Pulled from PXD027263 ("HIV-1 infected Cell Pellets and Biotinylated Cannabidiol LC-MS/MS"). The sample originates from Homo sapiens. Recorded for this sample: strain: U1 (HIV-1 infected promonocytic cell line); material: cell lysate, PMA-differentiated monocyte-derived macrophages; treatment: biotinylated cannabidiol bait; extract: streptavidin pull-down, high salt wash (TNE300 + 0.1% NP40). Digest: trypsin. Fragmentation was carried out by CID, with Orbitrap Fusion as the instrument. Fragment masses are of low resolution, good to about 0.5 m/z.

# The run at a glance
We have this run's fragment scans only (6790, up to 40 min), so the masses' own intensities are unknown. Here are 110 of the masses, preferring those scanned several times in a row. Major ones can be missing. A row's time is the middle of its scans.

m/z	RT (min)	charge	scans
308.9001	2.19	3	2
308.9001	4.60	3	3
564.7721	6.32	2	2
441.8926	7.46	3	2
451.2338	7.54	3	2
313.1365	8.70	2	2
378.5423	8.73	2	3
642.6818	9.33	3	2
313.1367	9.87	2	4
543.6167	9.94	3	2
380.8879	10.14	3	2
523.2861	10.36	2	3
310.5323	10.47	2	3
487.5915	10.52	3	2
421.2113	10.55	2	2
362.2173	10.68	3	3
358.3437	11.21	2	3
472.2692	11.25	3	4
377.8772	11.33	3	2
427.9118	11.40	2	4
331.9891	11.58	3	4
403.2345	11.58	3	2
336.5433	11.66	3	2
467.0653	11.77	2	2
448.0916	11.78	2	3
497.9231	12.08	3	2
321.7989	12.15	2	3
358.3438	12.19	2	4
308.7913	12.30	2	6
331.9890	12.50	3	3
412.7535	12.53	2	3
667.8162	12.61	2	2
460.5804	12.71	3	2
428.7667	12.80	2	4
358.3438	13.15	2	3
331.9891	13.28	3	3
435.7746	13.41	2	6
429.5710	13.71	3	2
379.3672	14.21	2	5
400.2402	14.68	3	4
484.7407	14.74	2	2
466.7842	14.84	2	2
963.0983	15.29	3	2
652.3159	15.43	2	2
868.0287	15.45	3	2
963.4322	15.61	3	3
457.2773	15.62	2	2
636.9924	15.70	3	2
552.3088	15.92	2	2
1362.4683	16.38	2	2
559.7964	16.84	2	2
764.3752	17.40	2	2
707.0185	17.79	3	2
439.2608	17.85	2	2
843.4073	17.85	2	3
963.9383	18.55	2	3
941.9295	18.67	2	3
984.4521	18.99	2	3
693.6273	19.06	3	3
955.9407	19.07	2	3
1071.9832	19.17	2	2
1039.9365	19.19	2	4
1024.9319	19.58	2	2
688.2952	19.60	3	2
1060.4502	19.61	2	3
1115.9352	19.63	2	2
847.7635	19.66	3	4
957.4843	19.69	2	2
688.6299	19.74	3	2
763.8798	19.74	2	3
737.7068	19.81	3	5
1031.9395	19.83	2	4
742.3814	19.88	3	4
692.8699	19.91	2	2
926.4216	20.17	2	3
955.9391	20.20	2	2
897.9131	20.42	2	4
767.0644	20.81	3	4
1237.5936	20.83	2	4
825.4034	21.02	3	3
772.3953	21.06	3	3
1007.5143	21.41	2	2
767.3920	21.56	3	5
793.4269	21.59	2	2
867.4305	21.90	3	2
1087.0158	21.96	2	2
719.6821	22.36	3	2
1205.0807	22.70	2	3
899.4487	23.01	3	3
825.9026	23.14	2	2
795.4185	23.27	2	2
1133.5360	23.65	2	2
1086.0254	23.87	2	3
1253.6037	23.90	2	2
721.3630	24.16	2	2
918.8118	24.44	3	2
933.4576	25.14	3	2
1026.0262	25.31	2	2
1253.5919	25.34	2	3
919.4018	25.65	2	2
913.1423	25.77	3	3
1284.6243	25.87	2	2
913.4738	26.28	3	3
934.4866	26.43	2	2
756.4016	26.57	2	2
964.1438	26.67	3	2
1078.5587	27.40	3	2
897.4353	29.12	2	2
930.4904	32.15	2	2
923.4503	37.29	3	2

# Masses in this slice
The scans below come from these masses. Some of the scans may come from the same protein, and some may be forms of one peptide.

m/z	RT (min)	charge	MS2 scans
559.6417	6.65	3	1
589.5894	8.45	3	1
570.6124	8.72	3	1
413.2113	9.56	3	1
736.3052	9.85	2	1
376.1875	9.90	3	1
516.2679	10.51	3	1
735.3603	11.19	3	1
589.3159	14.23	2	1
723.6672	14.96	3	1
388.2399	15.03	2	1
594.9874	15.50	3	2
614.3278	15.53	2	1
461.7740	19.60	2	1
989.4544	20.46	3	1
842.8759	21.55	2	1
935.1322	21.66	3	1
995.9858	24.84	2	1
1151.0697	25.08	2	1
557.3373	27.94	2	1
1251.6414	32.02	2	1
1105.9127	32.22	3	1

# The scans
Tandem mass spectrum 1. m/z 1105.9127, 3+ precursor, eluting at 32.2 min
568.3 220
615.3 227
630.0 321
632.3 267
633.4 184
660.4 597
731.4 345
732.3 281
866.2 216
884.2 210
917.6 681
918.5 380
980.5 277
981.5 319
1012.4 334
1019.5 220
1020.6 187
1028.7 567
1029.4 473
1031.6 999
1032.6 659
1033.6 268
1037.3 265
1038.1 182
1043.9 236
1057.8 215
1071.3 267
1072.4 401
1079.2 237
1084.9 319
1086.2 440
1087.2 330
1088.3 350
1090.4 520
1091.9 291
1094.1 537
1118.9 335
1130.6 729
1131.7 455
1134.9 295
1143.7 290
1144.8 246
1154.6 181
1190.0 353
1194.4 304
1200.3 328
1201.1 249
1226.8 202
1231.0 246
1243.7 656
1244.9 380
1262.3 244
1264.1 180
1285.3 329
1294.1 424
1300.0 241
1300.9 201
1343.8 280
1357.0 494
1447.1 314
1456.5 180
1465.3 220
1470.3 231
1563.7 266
Fragment annotation: 632.3 [y5] | 731.4 [y6] | 917.6 [y7] | 1031.6 [y8] | 1130.6 [y9] | 1243.7 [y10] | 1028.7 [y17(2+)] | 1300.0 [y23(2+)] | 1037.3 [b19(2+)] | 1200.3 [b22(2+)] | 615.3 [y5-17] | 1019.5 [y17-18(2+)] | 980.5 [b18(2+) or y26(3+)] | 918.5 [y7 isotope] | 1032.6 [y8 isotope] | 1131.7 [y9 isotope] | 1244.9 [y10 isotope]
Candidates: {"YTLNILEEIGGGQKVNDDIIVNWVNETLR": "fairly confident"}
From: Plastin-2 (LCP1, P13796)

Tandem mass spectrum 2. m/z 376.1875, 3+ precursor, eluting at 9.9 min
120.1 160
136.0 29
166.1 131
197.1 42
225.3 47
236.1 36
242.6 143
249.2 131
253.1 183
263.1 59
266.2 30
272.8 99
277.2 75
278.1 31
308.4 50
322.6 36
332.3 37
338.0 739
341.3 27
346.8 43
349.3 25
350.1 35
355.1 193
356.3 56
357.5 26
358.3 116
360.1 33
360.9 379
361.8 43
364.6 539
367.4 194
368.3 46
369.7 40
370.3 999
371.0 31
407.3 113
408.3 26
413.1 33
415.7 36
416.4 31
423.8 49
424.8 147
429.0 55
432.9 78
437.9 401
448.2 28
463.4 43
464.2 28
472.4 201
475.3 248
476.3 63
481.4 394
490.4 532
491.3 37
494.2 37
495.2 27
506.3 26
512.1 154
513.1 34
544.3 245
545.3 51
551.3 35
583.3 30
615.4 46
Fragment annotation: 166.1 [y1] | 407.3 [y3] | 544.3 [y4] | 272.8 [y4(2+)] | 615.4 [y5] | 437.9 [y7(2+)] | 338.0 [y8(3+)] | 253.1 [b2] | 413.1 [b3] | 512.1 [b4] | 583.3 [b5] | 360.9 [b6(2+)] | 424.8 [b7(2+)] | 481.4 [b8(2+)] | 472.4 [b8-18(2+)] | 370.3 [parent-18(3+)] | 120.1 [imm F] | 408.3 [y3 isotope] | 513.1 [b4 isotope] | 545.3 [y4 isotope]
Candidates: {"DHC(cam)VAHKLF": "confident"}
From: Cytochrome b-c1 complex subunit 6, mitochondrial (UQCRH, P07919) (or a close relative)

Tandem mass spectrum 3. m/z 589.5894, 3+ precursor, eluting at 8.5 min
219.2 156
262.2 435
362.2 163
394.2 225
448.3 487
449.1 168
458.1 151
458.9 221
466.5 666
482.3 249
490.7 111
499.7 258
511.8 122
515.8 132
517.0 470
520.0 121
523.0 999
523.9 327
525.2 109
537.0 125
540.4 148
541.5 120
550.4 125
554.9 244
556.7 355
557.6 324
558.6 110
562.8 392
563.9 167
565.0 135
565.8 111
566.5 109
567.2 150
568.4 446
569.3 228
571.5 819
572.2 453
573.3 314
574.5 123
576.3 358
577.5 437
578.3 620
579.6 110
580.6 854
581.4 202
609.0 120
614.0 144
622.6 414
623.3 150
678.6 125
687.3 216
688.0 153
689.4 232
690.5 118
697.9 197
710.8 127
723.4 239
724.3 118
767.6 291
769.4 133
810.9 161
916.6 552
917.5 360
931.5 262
Fragment annotation: 394.2 [y3] | 622.6 [y5] | 769.4 [y6] | 916.6 [y7] | 458.9 [y7(2+)] | 523.0 [y8(2+)] | 482.3 [b5] | 723.4 [b7] | 362.2 [b7(2+)] | 499.7 [b9(2+)] | 687.3 [b12(2+)] | 767.6 [b13(2+)] | 810.9 [b14(2+)] | 724.3 [b7 isotope] | 917.5 [y7 isotope]
Candidates: {"HSAGELQQM(ox)M(ox)VEC(cam)SK": "confident"}
From: Carnitine O-palmitoyltransferase 2, mitochondrial (CPT2, P23786)

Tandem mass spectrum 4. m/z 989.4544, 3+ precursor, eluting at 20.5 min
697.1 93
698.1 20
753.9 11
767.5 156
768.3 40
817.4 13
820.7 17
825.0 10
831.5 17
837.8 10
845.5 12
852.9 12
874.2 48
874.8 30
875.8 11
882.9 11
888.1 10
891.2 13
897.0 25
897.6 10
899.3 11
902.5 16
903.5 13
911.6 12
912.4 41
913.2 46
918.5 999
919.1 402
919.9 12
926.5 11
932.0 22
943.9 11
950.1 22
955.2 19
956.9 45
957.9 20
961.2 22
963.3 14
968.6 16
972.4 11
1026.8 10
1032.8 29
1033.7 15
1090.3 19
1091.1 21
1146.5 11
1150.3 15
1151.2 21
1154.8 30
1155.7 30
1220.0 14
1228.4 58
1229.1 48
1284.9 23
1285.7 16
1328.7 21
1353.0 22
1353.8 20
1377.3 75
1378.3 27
Fragment annotation: 697.1 [y11(2+)] | 874.2 [y15(2+)] | 1032.8 [y18(2+)] | 1154.8 [y20(2+)] | 1228.4 [y21(2+)] | 1284.9 [y22(2+)] | 918.5 [y24(3+)]
Candidates: {"VDPSLM(ox)EDSDDGPSLPTKQNEEFRPF": "leaning"}
From: Protein RER1 (RER1, O15258), if the peptide is right

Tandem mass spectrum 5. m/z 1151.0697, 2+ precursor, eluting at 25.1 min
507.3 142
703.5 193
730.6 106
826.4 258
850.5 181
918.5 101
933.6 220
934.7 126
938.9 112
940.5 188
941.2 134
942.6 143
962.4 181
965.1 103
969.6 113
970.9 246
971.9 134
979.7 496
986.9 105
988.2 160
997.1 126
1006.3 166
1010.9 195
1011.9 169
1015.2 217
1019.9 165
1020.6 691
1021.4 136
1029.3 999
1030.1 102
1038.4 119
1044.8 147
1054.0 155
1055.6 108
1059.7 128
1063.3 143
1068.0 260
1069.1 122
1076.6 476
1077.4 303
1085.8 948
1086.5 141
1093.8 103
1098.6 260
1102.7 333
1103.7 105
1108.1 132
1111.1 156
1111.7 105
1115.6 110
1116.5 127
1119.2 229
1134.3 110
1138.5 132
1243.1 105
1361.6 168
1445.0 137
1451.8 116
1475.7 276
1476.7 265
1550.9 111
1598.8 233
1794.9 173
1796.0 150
Fragment annotation: 826.4 [y8] | 940.5 [y9] | 1451.8 [y13] | 1598.8 [y14] | 1794.9 [y16] | 507.3 [b5] | 703.5 [b7] | 850.5 [b8] | 1111.7 [b10] | 1361.6 [b12] | 1475.7 [b13] | 979.7 [b18(2+)] | 1029.3 [b19(2+)] | 1085.8 [b20(2+)] | 1086.5 [y10-17] | 1076.6 [b20-18(2+)] | 1476.7 [b13 isotope] | 1796.0 [y16 isotope]
Candidates: {"SGSKFPVFNM(ox)SYNPAENAVLL": "confident"}
From: Coatomer subunit alpha (COPA, P53621)

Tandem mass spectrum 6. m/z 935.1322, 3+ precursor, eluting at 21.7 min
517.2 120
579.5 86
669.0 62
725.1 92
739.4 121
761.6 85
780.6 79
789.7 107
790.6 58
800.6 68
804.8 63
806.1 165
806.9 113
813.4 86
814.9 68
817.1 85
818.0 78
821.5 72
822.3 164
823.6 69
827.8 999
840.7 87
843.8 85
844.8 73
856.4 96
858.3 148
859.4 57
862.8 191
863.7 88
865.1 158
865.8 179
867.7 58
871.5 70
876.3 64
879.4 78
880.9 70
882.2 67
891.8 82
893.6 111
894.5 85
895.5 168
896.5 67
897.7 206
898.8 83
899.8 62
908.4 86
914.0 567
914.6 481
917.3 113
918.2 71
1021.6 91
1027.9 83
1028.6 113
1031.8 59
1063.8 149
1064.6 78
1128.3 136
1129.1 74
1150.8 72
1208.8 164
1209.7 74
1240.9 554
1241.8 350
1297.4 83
Fragment annotation: 579.5 [y4] | 822.3 [y6] | 893.6 [y7] | 1021.6 [y8] | 1150.8 [y9] | 669.0 [y10(2+)] | 789.7 [y12(2+)] | 1027.9 [y17(2+)] | 1063.8 [y18(2+)] | 1128.3 [y19(2+)] | 1240.9 [y21(2+)] | 1297.4 [y22(2+)] | 827.8 [b15(2+) or y21(3+)] | 897.7 [y14(2+) or y23(3+)]
Candidates: {"LPLPQEAGGM(ox)SELQWEQAQDYLKR": "confident"}
From: Matrilysin (MMP7, P09237)

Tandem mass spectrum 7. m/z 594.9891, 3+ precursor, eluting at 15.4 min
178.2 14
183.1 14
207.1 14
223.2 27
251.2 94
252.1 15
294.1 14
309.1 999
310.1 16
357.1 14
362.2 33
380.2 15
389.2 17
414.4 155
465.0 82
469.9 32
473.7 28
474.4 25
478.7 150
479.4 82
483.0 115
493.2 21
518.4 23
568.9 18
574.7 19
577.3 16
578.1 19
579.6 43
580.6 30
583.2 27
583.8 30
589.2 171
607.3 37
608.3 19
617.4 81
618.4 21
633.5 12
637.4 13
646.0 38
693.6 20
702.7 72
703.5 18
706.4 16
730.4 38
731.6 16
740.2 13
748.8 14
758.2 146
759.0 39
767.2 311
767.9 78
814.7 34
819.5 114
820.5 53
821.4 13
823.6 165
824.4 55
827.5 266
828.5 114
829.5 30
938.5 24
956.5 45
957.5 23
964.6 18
Fragment annotation: 617.4 [y5] | 309.1 [y5(2+)] | 730.4 [y6] | 827.5 [y7] | 414.4 [y7(2+)] | 483.0 [y8(2+)] | 646.0 [y11(2+)] | 702.7 [y12(2+)] | 767.2 [y13(2+)] | 823.6 [y14(2+)] | 251.2 [b2] | 493.2 [b4] | 607.3 [b5] | 819.5 [b7] | 956.5 [b8] | 478.7 [b8(2+)] | 583.8 [b10(2+)] | 758.2 [y13-18(2+)] | 362.2 [b3-18] | 938.5 [b8-18] | 469.9 [b8-18(2+)] | 223.2 [a2] | 608.3 [b5 isotope] | 618.4 [y5 isotope] | 731.6 [y6 isotope] | 820.5 [b7 isotope] | 828.5 [y7 isotope] | 957.5 [b8 isotope]
Candidates: {"HLEINPDHPIVETLR": "confident"}
From: Heat shock protein HSP 90-beta (HSP90AB1, P08238)

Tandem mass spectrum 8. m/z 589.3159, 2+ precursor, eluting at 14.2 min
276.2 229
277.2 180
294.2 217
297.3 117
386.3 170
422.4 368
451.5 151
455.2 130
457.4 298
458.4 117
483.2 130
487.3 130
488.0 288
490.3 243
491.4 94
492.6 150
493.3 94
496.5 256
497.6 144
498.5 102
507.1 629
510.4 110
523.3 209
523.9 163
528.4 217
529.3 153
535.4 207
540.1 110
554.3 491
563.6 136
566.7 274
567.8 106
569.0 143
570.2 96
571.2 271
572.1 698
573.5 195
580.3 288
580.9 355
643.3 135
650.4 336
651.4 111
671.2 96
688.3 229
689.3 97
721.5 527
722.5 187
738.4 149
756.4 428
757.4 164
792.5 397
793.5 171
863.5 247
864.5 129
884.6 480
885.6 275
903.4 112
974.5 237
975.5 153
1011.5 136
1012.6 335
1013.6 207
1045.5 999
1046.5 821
Fragment annotation: 294.2 [y2] | 422.4 [y3] | 535.4 [y4] | 650.4 [y5] | 721.5 [y6] | 792.5 [y7] | 863.5 [y8] | 496.5 [y9(2+)] | 386.3 [b4] | 457.4 [b5] | 528.4 [b6] | 643.3 [b7] | 756.4 [b8] | 884.6 [b9] | 1012.6 [b10] | 507.1 [b10(2+)] | 276.2 [y2-18] | 297.3 [b3-18] | 510.4 [b6-18] | 738.4 [b8-18] | 458.4 [b5 isotope] | 651.4 [y5 isotope] | 722.5 [y6 isotope] | 757.4 [b8 isotope] | 793.5 [y7 isotope] | 864.5 [y8 isotope] | 885.6 [b9 isotope] | 1013.6 [b10 isotope]
Candidates: {"VSQAAADLKQF": "confident"}
From: Guanine nucleotide-binding protein G(I)/G(S)/G(O) subunit gamma-5 (GNG5, P63218) (or a close relative)

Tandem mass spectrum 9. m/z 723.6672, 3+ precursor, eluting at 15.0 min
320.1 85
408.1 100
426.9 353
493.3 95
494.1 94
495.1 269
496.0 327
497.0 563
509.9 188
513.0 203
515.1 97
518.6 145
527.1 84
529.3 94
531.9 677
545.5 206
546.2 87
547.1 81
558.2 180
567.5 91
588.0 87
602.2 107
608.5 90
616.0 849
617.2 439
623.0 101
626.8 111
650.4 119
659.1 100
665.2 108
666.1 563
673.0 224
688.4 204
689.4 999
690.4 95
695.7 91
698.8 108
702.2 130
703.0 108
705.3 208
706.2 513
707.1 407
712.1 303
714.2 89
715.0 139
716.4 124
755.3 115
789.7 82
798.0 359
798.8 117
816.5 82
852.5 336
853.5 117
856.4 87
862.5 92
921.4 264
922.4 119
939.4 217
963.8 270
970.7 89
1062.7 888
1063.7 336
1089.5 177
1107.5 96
Fragment annotation: 527.1 [y4] | 852.5 [y7] | 426.9 [y7(2+)] | 1062.7 [y9] | 531.9 [y9(2+)] | 567.5 [y10(2+)] | 616.0 [y11(2+)] | 673.0 [y12(2+)] | 716.4 [y13(2+)] | 798.0 [y14(2+)] | 862.5 [y15(2+)] | 963.8 [y17(2+)] | 939.4 [b8] | 1107.5 [b10] | 921.4 [b8-18] | 545.5 [b10-18(2+)] | 755.3 [y6 or b14-18(2+)] | 853.5 [y7 isotope] | 922.4 [b8-18 isotope] | 1063.7 [y9 isotope]
Candidates: {"QDSDEYSNPAPLPLDQHSR": "confident"}
From: Leupaxin (LPXN, O60711)

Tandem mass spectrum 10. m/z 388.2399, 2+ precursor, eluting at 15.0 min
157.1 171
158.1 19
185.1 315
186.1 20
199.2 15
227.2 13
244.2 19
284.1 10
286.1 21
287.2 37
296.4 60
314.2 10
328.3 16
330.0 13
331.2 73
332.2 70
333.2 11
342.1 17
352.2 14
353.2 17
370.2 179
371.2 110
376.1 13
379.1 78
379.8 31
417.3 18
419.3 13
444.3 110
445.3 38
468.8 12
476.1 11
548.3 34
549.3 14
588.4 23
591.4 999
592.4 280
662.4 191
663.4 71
Fragment annotation: 331.2 [y3] | 444.3 [y4] | 591.4 [y5] | 296.4 [y5(2+)] | 662.4 [y6] | 185.1 [b2] | 445.3 [b4] | 287.2 [y5-18(2+)] | 157.1 [a2] | 592.4 [y5 isotope] | 663.4 [y6 isotope]
Candidates: {"IAFLSPK": "confident"}
From: Protein RER1 (RER1, O15258)

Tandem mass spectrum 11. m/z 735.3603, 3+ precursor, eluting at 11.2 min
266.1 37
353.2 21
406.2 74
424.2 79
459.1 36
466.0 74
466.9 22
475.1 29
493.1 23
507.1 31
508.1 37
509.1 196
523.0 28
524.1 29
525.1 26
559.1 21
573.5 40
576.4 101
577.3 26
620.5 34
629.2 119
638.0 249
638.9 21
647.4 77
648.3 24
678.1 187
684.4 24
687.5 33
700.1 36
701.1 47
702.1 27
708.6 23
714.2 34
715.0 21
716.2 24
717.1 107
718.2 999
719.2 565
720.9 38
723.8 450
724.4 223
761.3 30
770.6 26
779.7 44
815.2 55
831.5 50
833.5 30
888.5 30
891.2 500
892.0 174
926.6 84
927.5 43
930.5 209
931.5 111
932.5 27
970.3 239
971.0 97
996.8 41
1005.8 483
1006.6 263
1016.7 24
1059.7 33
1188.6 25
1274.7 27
Fragment annotation: 576.4 [y6] | 647.4 [y7] | 833.5 [y9] | 930.5 [y10] | 1059.7 [y11] | 1188.6 [y12] | 687.5 [y14(2+)] | 891.2 [y17(2+)] | 926.6 [y18(2+)] | 970.3 [y19(2+)] | 1005.8 [y20(2+)] | 266.1 [b3] | 353.2 [b4] | 424.2 [b5] | 684.4 [b7] | 831.5 [b8] | 888.5 [b9] | 509.1 [b10(2+)] | 573.5 [b11(2+)] | 1274.7 [b12] | 638.0 [b12(2+)] | 406.2 [b5-18] | 577.3 [y6 isotope] | 648.3 [y7 isotope] | 931.5 [y10 isotope]
Candidates: {"GHASAPYFGKEEPSVAPSSTGK": "confident"}
From: NADH dehydrogenase [ubiquinone] 1 alpha subcomplex assembly factor 2 (NDUFAF2, Q8N183)

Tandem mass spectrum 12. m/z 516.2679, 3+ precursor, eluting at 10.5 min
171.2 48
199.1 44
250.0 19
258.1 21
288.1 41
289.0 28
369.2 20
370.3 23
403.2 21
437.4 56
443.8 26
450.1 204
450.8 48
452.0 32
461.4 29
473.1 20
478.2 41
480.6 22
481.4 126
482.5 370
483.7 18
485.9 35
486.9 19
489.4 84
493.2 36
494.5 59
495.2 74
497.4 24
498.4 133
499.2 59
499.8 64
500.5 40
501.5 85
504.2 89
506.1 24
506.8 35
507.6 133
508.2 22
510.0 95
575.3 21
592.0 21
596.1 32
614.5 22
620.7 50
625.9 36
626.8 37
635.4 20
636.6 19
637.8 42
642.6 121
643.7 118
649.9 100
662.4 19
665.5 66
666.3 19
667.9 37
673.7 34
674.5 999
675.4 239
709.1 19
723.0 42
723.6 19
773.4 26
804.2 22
Fragment annotation: 437.4 [y7(2+)] | 575.3 [y9(2+)] | 625.9 [y10(2+)] | 674.5 [y11(2+)] | 450.1 [y11(3+)] | 723.0 [y12(2+)] | 482.5 [y12(3+)] | 199.1 [b2] | 171.2 [a2] | 510.0 [parent-18(3+)]
Candidates: {"TPPTM(ox)EEILKNEK isolated at M+1": "confident"}
From: NADH dehydrogenase [ubiquinone] 1 alpha subcomplex assembly factor 2 (NDUFAF2, Q8N183)

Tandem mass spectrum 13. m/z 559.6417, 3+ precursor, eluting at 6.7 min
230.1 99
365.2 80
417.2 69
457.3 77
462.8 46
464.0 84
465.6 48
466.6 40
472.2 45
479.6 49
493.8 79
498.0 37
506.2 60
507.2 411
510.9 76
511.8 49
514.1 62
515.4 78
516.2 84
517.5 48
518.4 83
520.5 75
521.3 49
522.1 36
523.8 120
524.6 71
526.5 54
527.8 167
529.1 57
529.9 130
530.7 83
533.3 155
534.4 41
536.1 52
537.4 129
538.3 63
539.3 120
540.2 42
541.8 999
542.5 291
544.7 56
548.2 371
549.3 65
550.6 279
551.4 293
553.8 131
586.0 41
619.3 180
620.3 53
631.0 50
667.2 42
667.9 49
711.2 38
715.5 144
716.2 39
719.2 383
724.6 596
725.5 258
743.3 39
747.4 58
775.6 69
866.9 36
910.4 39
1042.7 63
Fragment annotation: 417.2 [y4] | 518.4 [y5] | 619.3 [y6] | 747.4 [y7] | 1042.7 [y10] | 586.0 [y11(2+)] | 724.6 [y13(2+)] | 230.1 [b2] | 507.2 [b4] | 529.9 [b9(2+)] | 631.0 [b11(2+)] | 715.5 [y13-18(2+) or b6-17] | 553.8 [parent-18(3+)] | 620.3 [y6 isotope]
Candidates: {"TKNYKPVVQTTGNAR": "confident"}
From: Neutral cholesterol ester hydrolase 1 (NCEH1, Q6PIU2)

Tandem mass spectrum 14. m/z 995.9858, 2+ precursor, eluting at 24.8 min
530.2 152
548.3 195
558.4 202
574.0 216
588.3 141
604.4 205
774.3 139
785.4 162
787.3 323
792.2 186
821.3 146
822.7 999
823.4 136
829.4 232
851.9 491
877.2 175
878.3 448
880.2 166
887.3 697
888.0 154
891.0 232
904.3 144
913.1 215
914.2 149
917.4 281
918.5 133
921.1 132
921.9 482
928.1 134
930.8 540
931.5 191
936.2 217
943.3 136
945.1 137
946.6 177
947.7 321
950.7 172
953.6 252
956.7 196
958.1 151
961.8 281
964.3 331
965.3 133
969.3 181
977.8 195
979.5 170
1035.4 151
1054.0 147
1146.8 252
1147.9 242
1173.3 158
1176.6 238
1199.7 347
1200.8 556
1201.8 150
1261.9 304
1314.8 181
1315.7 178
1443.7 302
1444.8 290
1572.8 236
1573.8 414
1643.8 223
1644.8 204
Fragment annotation: 1200.8 [y11] | 1443.7 [y14] | 1199.7 [b12] | 1314.8 [b13] | 1572.8 [b15] | 1643.8 [b16] | 822.7 [b16(2+)] | 930.8 [b18(2+)] | 548.3 [y5 or b5] | 887.3 [b17(2+) or y17-18(2+)] | 1201.8 [y11 isotope] | 1315.7 [b13 isotope] | 1444.8 [y14 isotope] | 1644.8 [b16 isotope]
Candidates: {"SLAYLTAATHGLDEEAESL": "confident"}
From: Coatomer subunit alpha (COPA, P53621)

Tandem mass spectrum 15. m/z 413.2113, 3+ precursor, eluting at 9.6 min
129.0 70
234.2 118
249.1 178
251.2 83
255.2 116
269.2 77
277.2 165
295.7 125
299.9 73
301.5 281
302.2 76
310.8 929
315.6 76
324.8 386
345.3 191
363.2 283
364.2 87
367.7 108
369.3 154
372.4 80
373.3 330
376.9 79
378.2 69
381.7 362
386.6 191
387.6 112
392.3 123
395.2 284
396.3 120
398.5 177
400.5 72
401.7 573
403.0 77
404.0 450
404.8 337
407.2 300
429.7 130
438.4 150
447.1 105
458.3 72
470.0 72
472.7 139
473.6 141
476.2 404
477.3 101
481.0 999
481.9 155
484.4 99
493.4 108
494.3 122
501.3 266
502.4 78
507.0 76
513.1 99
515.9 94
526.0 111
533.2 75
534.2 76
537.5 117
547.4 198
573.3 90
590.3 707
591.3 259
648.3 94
Fragment annotation: 234.2 [y2] | 363.2 [y3] | 476.2 [y4] | 590.3 [y5] | 295.7 [y5(2+)] | 369.3 [y6(2+)] | 501.3 [b4] | 251.2 [b4(2+)] | 648.3 [b5] | 324.8 [b5(2+)] | 381.7 [b6(2+)] | 438.4 [b7(2+)] | 129.0 [y1-18] | 458.3 [y4-18] | 364.2 [y3 isotope] | 477.3 [y4 isotope] | 502.4 [b4 isotope] | 591.3 [y5 isotope]
Candidates: {"TRNEFNLESK": "confident"}
From: Ras-related protein Rab-11B (RAB11B, Q15907) (or a close relative)

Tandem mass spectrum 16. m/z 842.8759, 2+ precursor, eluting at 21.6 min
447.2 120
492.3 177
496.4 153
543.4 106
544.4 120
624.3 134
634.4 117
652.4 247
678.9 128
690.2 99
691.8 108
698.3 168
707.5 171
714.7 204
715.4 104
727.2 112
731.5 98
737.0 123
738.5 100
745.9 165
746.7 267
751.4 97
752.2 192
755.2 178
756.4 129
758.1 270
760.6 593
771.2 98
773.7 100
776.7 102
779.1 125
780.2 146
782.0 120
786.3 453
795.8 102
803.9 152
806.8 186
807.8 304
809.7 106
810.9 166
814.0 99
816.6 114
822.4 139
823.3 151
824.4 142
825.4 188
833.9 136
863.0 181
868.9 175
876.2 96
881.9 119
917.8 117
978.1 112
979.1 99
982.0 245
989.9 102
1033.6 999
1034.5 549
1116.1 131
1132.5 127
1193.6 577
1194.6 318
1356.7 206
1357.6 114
Fragment annotation: 544.4 [y4] | 707.5 [y5] | 822.4 [y6] | 1033.6 [y8] | 1193.6 [y9] | 1356.7 [y10] | 678.9 [y10(2+)] | 492.3 [b5] | 652.4 [b6] | 760.6 [b13(2+)] | 634.4 [b6-18] | 731.5 [b7-18] | 833.9 [parent-18(2+)] | 1034.5 [y8 isotope] | 1194.6 [y9 isotope] | 1357.6 [y10 isotope]
Candidates: {"SGLAYC(cam)PNDYHQLF": "confident"}
From: Leupaxin (LPXN, O60711)

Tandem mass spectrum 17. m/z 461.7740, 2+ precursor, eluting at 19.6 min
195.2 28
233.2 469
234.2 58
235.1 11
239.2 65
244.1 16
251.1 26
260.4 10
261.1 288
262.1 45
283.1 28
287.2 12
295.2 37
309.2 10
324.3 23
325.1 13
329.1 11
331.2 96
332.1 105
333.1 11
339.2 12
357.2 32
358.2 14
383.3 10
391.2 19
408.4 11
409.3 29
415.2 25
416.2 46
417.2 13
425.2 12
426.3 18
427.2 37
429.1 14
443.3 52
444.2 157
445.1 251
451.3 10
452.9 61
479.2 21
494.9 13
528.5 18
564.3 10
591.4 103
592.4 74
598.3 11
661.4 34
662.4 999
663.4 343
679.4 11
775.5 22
Compared with scan 10, this peptide measures about 147.07 Da heavier. Recurring here: that scan's y3, y4, y5 and y6. Moved by the same mass: scan 10's b2 to 332.1 (b3 here), b4 to 592.4 (b5 here).
Fragment annotation: 331.2 [y3] | 444.2 [y4] | 591.4 [y5] | 662.4 [y6] | 775.5 [y7] | 261.1 [b2] | 332.1 [b3] | 479.2 [b4] | 592.4 [b5] | 427.2 [y4-17] | 661.4 [b6-18] | 233.2 [a2] | 452.9 [parent-18(2+)] | 663.4 [y6 isotope]
Candidates: {"FIAFLSPK": "confident"}
From: Protein RER1 (RER1, O15258)

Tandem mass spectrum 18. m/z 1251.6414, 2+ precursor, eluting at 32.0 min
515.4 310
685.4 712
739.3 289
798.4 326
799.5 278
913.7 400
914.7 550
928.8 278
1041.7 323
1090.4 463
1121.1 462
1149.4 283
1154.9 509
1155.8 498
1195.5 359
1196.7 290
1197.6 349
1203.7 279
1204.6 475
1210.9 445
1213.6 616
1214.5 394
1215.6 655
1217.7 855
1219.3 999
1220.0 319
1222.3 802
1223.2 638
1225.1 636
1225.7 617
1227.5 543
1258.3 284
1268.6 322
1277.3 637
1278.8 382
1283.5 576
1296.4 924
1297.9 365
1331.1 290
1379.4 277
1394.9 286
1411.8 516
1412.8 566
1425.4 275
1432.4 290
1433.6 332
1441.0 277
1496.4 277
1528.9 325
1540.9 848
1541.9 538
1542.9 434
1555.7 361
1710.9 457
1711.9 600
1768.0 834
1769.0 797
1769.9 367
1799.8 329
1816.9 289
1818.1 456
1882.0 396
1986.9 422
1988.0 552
Fragment annotation: 515.4 [y5] | 685.4 [y7] | 798.4 [y8] | 913.7 [y9] | 1041.7 [y10] | 1154.9 [y11] | 1283.5 [y12] | 1411.8 [y13] | 1540.9 [y14] | 1710.9 [y16] | 1768.0 [y17] | 1215.6 [y23(2+)] | 1090.4 [b11] | 1816.9 [b17] | 1986.9 [b19] | 1394.9 [y13-17] | 1412.8 [y13 isotope] | 1541.9 [y14 isotope] | 1711.9 [y16 isotope] | 1769.0 [y17 isotope] | 1988.0 [b19 isotope]
Candidates: {"ASLDSM(ox)LGGLEQELQDLGIATVPK isolated at M+1": "leaning", "ASLDSM(ox)LGGLEQ(deam)ELQDLGIATVPK": "doubtful"}
From: Leupaxin (LPXN, O60711)

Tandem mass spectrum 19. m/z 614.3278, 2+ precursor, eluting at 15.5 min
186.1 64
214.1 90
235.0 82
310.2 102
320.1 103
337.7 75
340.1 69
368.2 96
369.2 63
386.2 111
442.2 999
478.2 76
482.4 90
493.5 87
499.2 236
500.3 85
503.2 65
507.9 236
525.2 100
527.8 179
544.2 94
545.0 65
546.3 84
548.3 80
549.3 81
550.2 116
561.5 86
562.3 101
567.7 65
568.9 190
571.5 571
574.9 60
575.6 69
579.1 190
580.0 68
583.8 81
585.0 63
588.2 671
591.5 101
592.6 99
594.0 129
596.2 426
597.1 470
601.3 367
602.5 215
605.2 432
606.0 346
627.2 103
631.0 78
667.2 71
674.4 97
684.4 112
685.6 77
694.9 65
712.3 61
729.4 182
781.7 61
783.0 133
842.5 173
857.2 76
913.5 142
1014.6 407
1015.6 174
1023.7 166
Fragment annotation: 544.2 [y5] | 601.3 [y6] | 729.4 [y7] | 842.5 [y8] | 913.5 [y9] | 1014.6 [y10] | 507.9 [y10(2+)] | 214.1 [b2] | 386.2 [b4] | 499.2 [b5] | 684.4 [b7] | 1023.7 [b11] | 368.2 [b4-18] | 667.2 [b7-17] | 186.1 [a2] | 605.2 [parent-18(2+)] | 500.3 [b5 isotope] | 1015.6 [y10 isotope]
Candidates: {"NVTAIQGPGGKW": "confident"}
From: Isocitrate dehydrogenase [NAD] subunit alpha, mitochondrial (IDH3A, P50213)

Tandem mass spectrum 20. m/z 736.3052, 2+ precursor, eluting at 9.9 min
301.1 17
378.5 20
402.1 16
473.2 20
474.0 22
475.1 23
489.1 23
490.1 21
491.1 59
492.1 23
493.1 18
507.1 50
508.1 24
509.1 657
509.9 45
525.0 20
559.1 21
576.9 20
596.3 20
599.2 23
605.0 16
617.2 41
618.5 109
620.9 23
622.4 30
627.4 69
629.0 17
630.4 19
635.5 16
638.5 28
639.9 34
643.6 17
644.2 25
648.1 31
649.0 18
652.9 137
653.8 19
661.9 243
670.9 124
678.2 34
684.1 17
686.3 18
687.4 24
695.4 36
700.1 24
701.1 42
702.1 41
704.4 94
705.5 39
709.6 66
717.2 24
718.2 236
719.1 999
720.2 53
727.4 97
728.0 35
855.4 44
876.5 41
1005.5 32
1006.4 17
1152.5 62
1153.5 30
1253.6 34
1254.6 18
Fragment annotation: 596.3 [y5] | 855.4 [y8] | 489.1 [b4] | 617.2 [b5] | 704.4 [b6] | 876.5 [b8] | 1005.5 [b9] | 1152.5 [b10] | 1253.6 [b11] | 670.9 [b12(2+)] | 599.2 [b5-18] | 687.4 [b6-17] | 618.5 [b11-18(2+)] | 661.9 [b12-18(2+)] | 727.4 [parent-18(2+)] | 705.5 [b6 isotope] | 1006.4 [b9 isotope] | 1254.6 [b11 isotope]
Candidates: {"YHTSQSGDEM(ox)TSL": "confident"}
From: Heat shock protein HSP 90-beta (HSP90AB1, P08238)

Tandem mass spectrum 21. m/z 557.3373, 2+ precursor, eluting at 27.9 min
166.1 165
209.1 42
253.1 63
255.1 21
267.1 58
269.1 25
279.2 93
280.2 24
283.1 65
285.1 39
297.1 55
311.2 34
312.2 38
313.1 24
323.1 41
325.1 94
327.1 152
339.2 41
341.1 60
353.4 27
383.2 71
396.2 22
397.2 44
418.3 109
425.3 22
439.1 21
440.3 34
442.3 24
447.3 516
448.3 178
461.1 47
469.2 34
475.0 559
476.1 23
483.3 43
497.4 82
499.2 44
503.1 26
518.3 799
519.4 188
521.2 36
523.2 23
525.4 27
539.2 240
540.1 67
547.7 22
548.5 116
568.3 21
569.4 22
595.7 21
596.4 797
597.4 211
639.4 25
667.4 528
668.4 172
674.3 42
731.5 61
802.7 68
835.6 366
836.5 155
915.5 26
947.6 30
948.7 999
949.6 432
Fragment annotation: 166.1 [y1] | 279.2 [y2] | 447.3 [y4] | 518.3 [y5] | 674.3 [y7] | 731.5 [y8] | 915.5 [y10] | 312.2 [b3] | 383.2 [b4] | 440.3 [b5] | 497.4 [b6] | 596.4 [b7] | 667.4 [b8] | 835.6 [b10] | 948.7 [b11] | 548.5 [parent-18(2+)] | 448.3 [y4 isotope] | 519.4 [y5 isotope] | 597.4 [b7 isotope] | 668.4 [b8 isotope] | 836.5 [b10 isotope] | 949.6 [b11 isotope]
Candidates: {"VVLAGGVAPALF": "confident"}
From: Fermitin family homolog 3 (FERMT3, Q86UX7)

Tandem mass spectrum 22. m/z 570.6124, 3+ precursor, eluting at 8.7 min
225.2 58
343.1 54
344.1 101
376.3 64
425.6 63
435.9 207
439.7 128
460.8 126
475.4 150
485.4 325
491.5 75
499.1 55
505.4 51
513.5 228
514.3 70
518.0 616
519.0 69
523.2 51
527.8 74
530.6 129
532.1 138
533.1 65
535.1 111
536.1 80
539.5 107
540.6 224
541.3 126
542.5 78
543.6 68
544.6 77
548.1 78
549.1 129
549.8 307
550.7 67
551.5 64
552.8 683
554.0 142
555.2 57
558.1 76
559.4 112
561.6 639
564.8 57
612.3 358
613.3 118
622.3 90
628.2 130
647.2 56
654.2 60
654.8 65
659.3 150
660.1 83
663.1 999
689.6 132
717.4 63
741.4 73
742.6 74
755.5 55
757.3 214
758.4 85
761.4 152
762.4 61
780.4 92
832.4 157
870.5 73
Fragment annotation: 518.0 [y4] | 647.2 [y5] | 761.4 [y6] | 832.4 [y7] | 485.4 [y8(2+)] | 549.8 [y9(2+)] | 612.3 [b5] | 741.4 [b6] | 439.7 [b7(2+)] | 475.4 [b8(2+)] | 519.0 [y4 isotope] | 613.3 [b5 isotope] | 762.4 [y6 isotope]
Candidates: {"LRNIDEHANEDVER": "confident"}
From: Ras-related protein Rab-10 (RAB10, P61026)

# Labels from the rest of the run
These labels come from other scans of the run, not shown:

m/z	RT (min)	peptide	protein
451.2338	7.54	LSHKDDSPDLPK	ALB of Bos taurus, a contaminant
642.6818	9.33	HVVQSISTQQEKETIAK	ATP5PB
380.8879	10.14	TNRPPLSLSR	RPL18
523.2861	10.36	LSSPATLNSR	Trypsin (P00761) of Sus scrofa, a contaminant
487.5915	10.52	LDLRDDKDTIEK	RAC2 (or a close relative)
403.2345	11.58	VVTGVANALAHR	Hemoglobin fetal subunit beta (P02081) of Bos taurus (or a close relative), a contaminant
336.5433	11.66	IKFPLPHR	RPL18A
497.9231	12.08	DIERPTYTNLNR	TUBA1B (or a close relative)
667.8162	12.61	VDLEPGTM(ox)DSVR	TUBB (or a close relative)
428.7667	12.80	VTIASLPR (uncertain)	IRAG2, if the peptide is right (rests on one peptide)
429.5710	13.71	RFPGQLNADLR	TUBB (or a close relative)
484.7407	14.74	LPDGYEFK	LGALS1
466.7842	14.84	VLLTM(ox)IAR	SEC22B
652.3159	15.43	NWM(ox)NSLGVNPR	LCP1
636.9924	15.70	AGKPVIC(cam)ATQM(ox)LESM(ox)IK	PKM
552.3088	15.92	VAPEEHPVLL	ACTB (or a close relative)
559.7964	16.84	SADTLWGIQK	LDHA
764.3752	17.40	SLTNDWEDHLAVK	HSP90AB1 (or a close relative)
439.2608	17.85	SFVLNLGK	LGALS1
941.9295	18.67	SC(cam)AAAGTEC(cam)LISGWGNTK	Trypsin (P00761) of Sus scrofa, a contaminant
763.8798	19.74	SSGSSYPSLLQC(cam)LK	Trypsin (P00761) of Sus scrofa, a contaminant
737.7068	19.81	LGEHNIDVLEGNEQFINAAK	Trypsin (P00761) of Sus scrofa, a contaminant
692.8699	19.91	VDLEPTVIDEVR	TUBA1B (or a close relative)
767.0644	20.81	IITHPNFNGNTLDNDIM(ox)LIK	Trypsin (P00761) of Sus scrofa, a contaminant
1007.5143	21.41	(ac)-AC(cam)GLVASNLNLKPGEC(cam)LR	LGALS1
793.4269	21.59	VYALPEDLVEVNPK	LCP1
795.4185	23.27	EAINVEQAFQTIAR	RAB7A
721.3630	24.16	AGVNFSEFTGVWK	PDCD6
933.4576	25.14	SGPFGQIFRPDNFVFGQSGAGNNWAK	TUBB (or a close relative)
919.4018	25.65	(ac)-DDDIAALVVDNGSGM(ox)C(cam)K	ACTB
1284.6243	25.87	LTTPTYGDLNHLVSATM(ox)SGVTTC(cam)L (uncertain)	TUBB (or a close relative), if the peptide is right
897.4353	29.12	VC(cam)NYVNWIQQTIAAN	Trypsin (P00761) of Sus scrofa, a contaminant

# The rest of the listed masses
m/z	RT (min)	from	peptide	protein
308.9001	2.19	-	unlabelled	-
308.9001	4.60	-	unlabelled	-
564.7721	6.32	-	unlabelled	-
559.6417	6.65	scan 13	TKNYKPVVQTTGNAR	NCEH1
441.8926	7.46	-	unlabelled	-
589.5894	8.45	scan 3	HSAGELQQM(ox)M(ox)VEC(cam)SK	CPT2
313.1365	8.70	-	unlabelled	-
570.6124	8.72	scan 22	LRNIDEHANEDVER	RAB10
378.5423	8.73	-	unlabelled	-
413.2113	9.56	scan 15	TRNEFNLESK	RAB11B (or a close relative)
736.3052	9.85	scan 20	YHTSQSGDEM(ox)TSL	HSP90AB1
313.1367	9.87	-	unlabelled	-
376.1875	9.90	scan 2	DHC(cam)VAHKLF	UQCRH (or a close relative)
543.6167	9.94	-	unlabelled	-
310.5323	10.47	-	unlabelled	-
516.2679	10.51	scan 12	TPPTM(ox)EEILKNEK isolated at M+1	NDUFAF2
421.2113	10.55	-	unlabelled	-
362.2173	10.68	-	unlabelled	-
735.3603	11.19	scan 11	GHASAPYFGKEEPSVAPSSTGK	NDUFAF2
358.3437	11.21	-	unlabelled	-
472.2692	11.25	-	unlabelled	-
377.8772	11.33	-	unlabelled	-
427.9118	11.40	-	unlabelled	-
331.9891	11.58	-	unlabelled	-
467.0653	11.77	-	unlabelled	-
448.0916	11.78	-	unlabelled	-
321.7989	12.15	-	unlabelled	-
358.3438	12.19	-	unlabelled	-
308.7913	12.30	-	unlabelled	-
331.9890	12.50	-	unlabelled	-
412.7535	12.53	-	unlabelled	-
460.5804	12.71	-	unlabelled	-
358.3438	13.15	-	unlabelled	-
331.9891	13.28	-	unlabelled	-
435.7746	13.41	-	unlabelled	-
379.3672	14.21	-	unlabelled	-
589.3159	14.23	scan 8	VSQAAADLKQF	GNG5 (or a close relative)
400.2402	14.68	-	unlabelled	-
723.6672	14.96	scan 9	QDSDEYSNPAPLPLDQHSR	LPXN
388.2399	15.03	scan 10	IAFLSPK	RER1
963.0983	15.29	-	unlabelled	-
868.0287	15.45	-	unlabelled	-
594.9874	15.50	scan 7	HLEINPDHPIVETLR	HSP90AB1
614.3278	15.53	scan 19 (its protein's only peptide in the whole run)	NVTAIQGPGGKW	IDH3A (rests on one peptide)
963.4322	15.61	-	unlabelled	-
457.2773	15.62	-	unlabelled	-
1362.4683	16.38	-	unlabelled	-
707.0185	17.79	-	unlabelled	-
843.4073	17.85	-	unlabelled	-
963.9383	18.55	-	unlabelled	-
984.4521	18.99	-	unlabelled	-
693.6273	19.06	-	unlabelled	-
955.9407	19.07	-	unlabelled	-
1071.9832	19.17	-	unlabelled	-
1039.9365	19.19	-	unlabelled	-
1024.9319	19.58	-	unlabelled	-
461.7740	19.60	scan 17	FIAFLSPK	RER1
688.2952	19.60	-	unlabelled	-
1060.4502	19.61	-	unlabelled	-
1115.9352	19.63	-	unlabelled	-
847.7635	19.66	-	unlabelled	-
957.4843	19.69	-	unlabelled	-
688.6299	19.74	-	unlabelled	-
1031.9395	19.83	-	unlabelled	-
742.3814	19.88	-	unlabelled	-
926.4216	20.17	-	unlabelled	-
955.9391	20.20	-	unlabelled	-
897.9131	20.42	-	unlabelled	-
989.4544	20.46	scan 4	VDPSLM(ox)EDSDDGPSLPTKQNEEFRPF (uncertain)	RER1, if the peptide is right
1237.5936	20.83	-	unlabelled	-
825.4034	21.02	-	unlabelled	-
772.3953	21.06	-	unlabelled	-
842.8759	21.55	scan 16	SGLAYC(cam)PNDYHQLF	LPXN
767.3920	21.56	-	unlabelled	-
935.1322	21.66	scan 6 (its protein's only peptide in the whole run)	LPLPQEAGGM(ox)SELQWEQAQDYLKR	MMP7 (rests on one peptide)
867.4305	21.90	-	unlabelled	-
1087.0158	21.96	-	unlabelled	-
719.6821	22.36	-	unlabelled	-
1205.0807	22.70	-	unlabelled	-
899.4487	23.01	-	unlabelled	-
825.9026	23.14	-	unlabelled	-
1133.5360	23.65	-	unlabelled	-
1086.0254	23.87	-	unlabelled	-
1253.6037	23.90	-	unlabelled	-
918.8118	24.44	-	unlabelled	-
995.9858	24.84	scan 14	SLAYLTAATHGLDEEAESL	COPA
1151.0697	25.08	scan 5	SGSKFPVFNM(ox)SYNPAENAVLL	COPA
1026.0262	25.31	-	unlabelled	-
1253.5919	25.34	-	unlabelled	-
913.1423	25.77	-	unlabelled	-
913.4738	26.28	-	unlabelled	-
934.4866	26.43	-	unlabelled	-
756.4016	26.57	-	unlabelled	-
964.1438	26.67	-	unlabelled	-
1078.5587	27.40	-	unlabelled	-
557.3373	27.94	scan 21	VVLAGGVAPALF	FERMT3
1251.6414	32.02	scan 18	ASLDSM(ox)LGGLEQELQDLGIATVPK isolated at M+1 (uncertain)	LPXN
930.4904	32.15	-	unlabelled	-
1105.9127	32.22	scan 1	YTLNILEEIGGGQKVNDDIIVNWVNETLR	LCP1
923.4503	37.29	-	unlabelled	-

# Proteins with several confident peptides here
- Scans 5 and 14: 2 peptides of Coatomer subunit alpha (COPA, P53621). These scans cover residues 359-379 and 756-774 of its 1224 residues.
- Scans 7 and 20: 2 peptides of Heat shock protein HSP 90-beta (HSP90AB1, P08238). These scans cover residues 457-469 and 625-639 of its 724 residues.
- Scans 9, 16 and 18: 3 peptides of Leupaxin (LPXN, O60711). These scans cover residues 17-35, 126-149 and 194-207 of its 386 residues.
- Scans 10 and 17: 2 peptides of Protein RER1 (RER1, O15258). These scans cover residues 79-86 of its 196 residues. Scan 4 may belong here too.
- Scans 11 and 12: 2 peptides of NADH dehydrogenase [ubiquinone] 1 alpha subcomplex assembly factor 2 (NDUFAF2, Q8N183). These scans cover residues 81-93 and 131-152 of its 169 residues.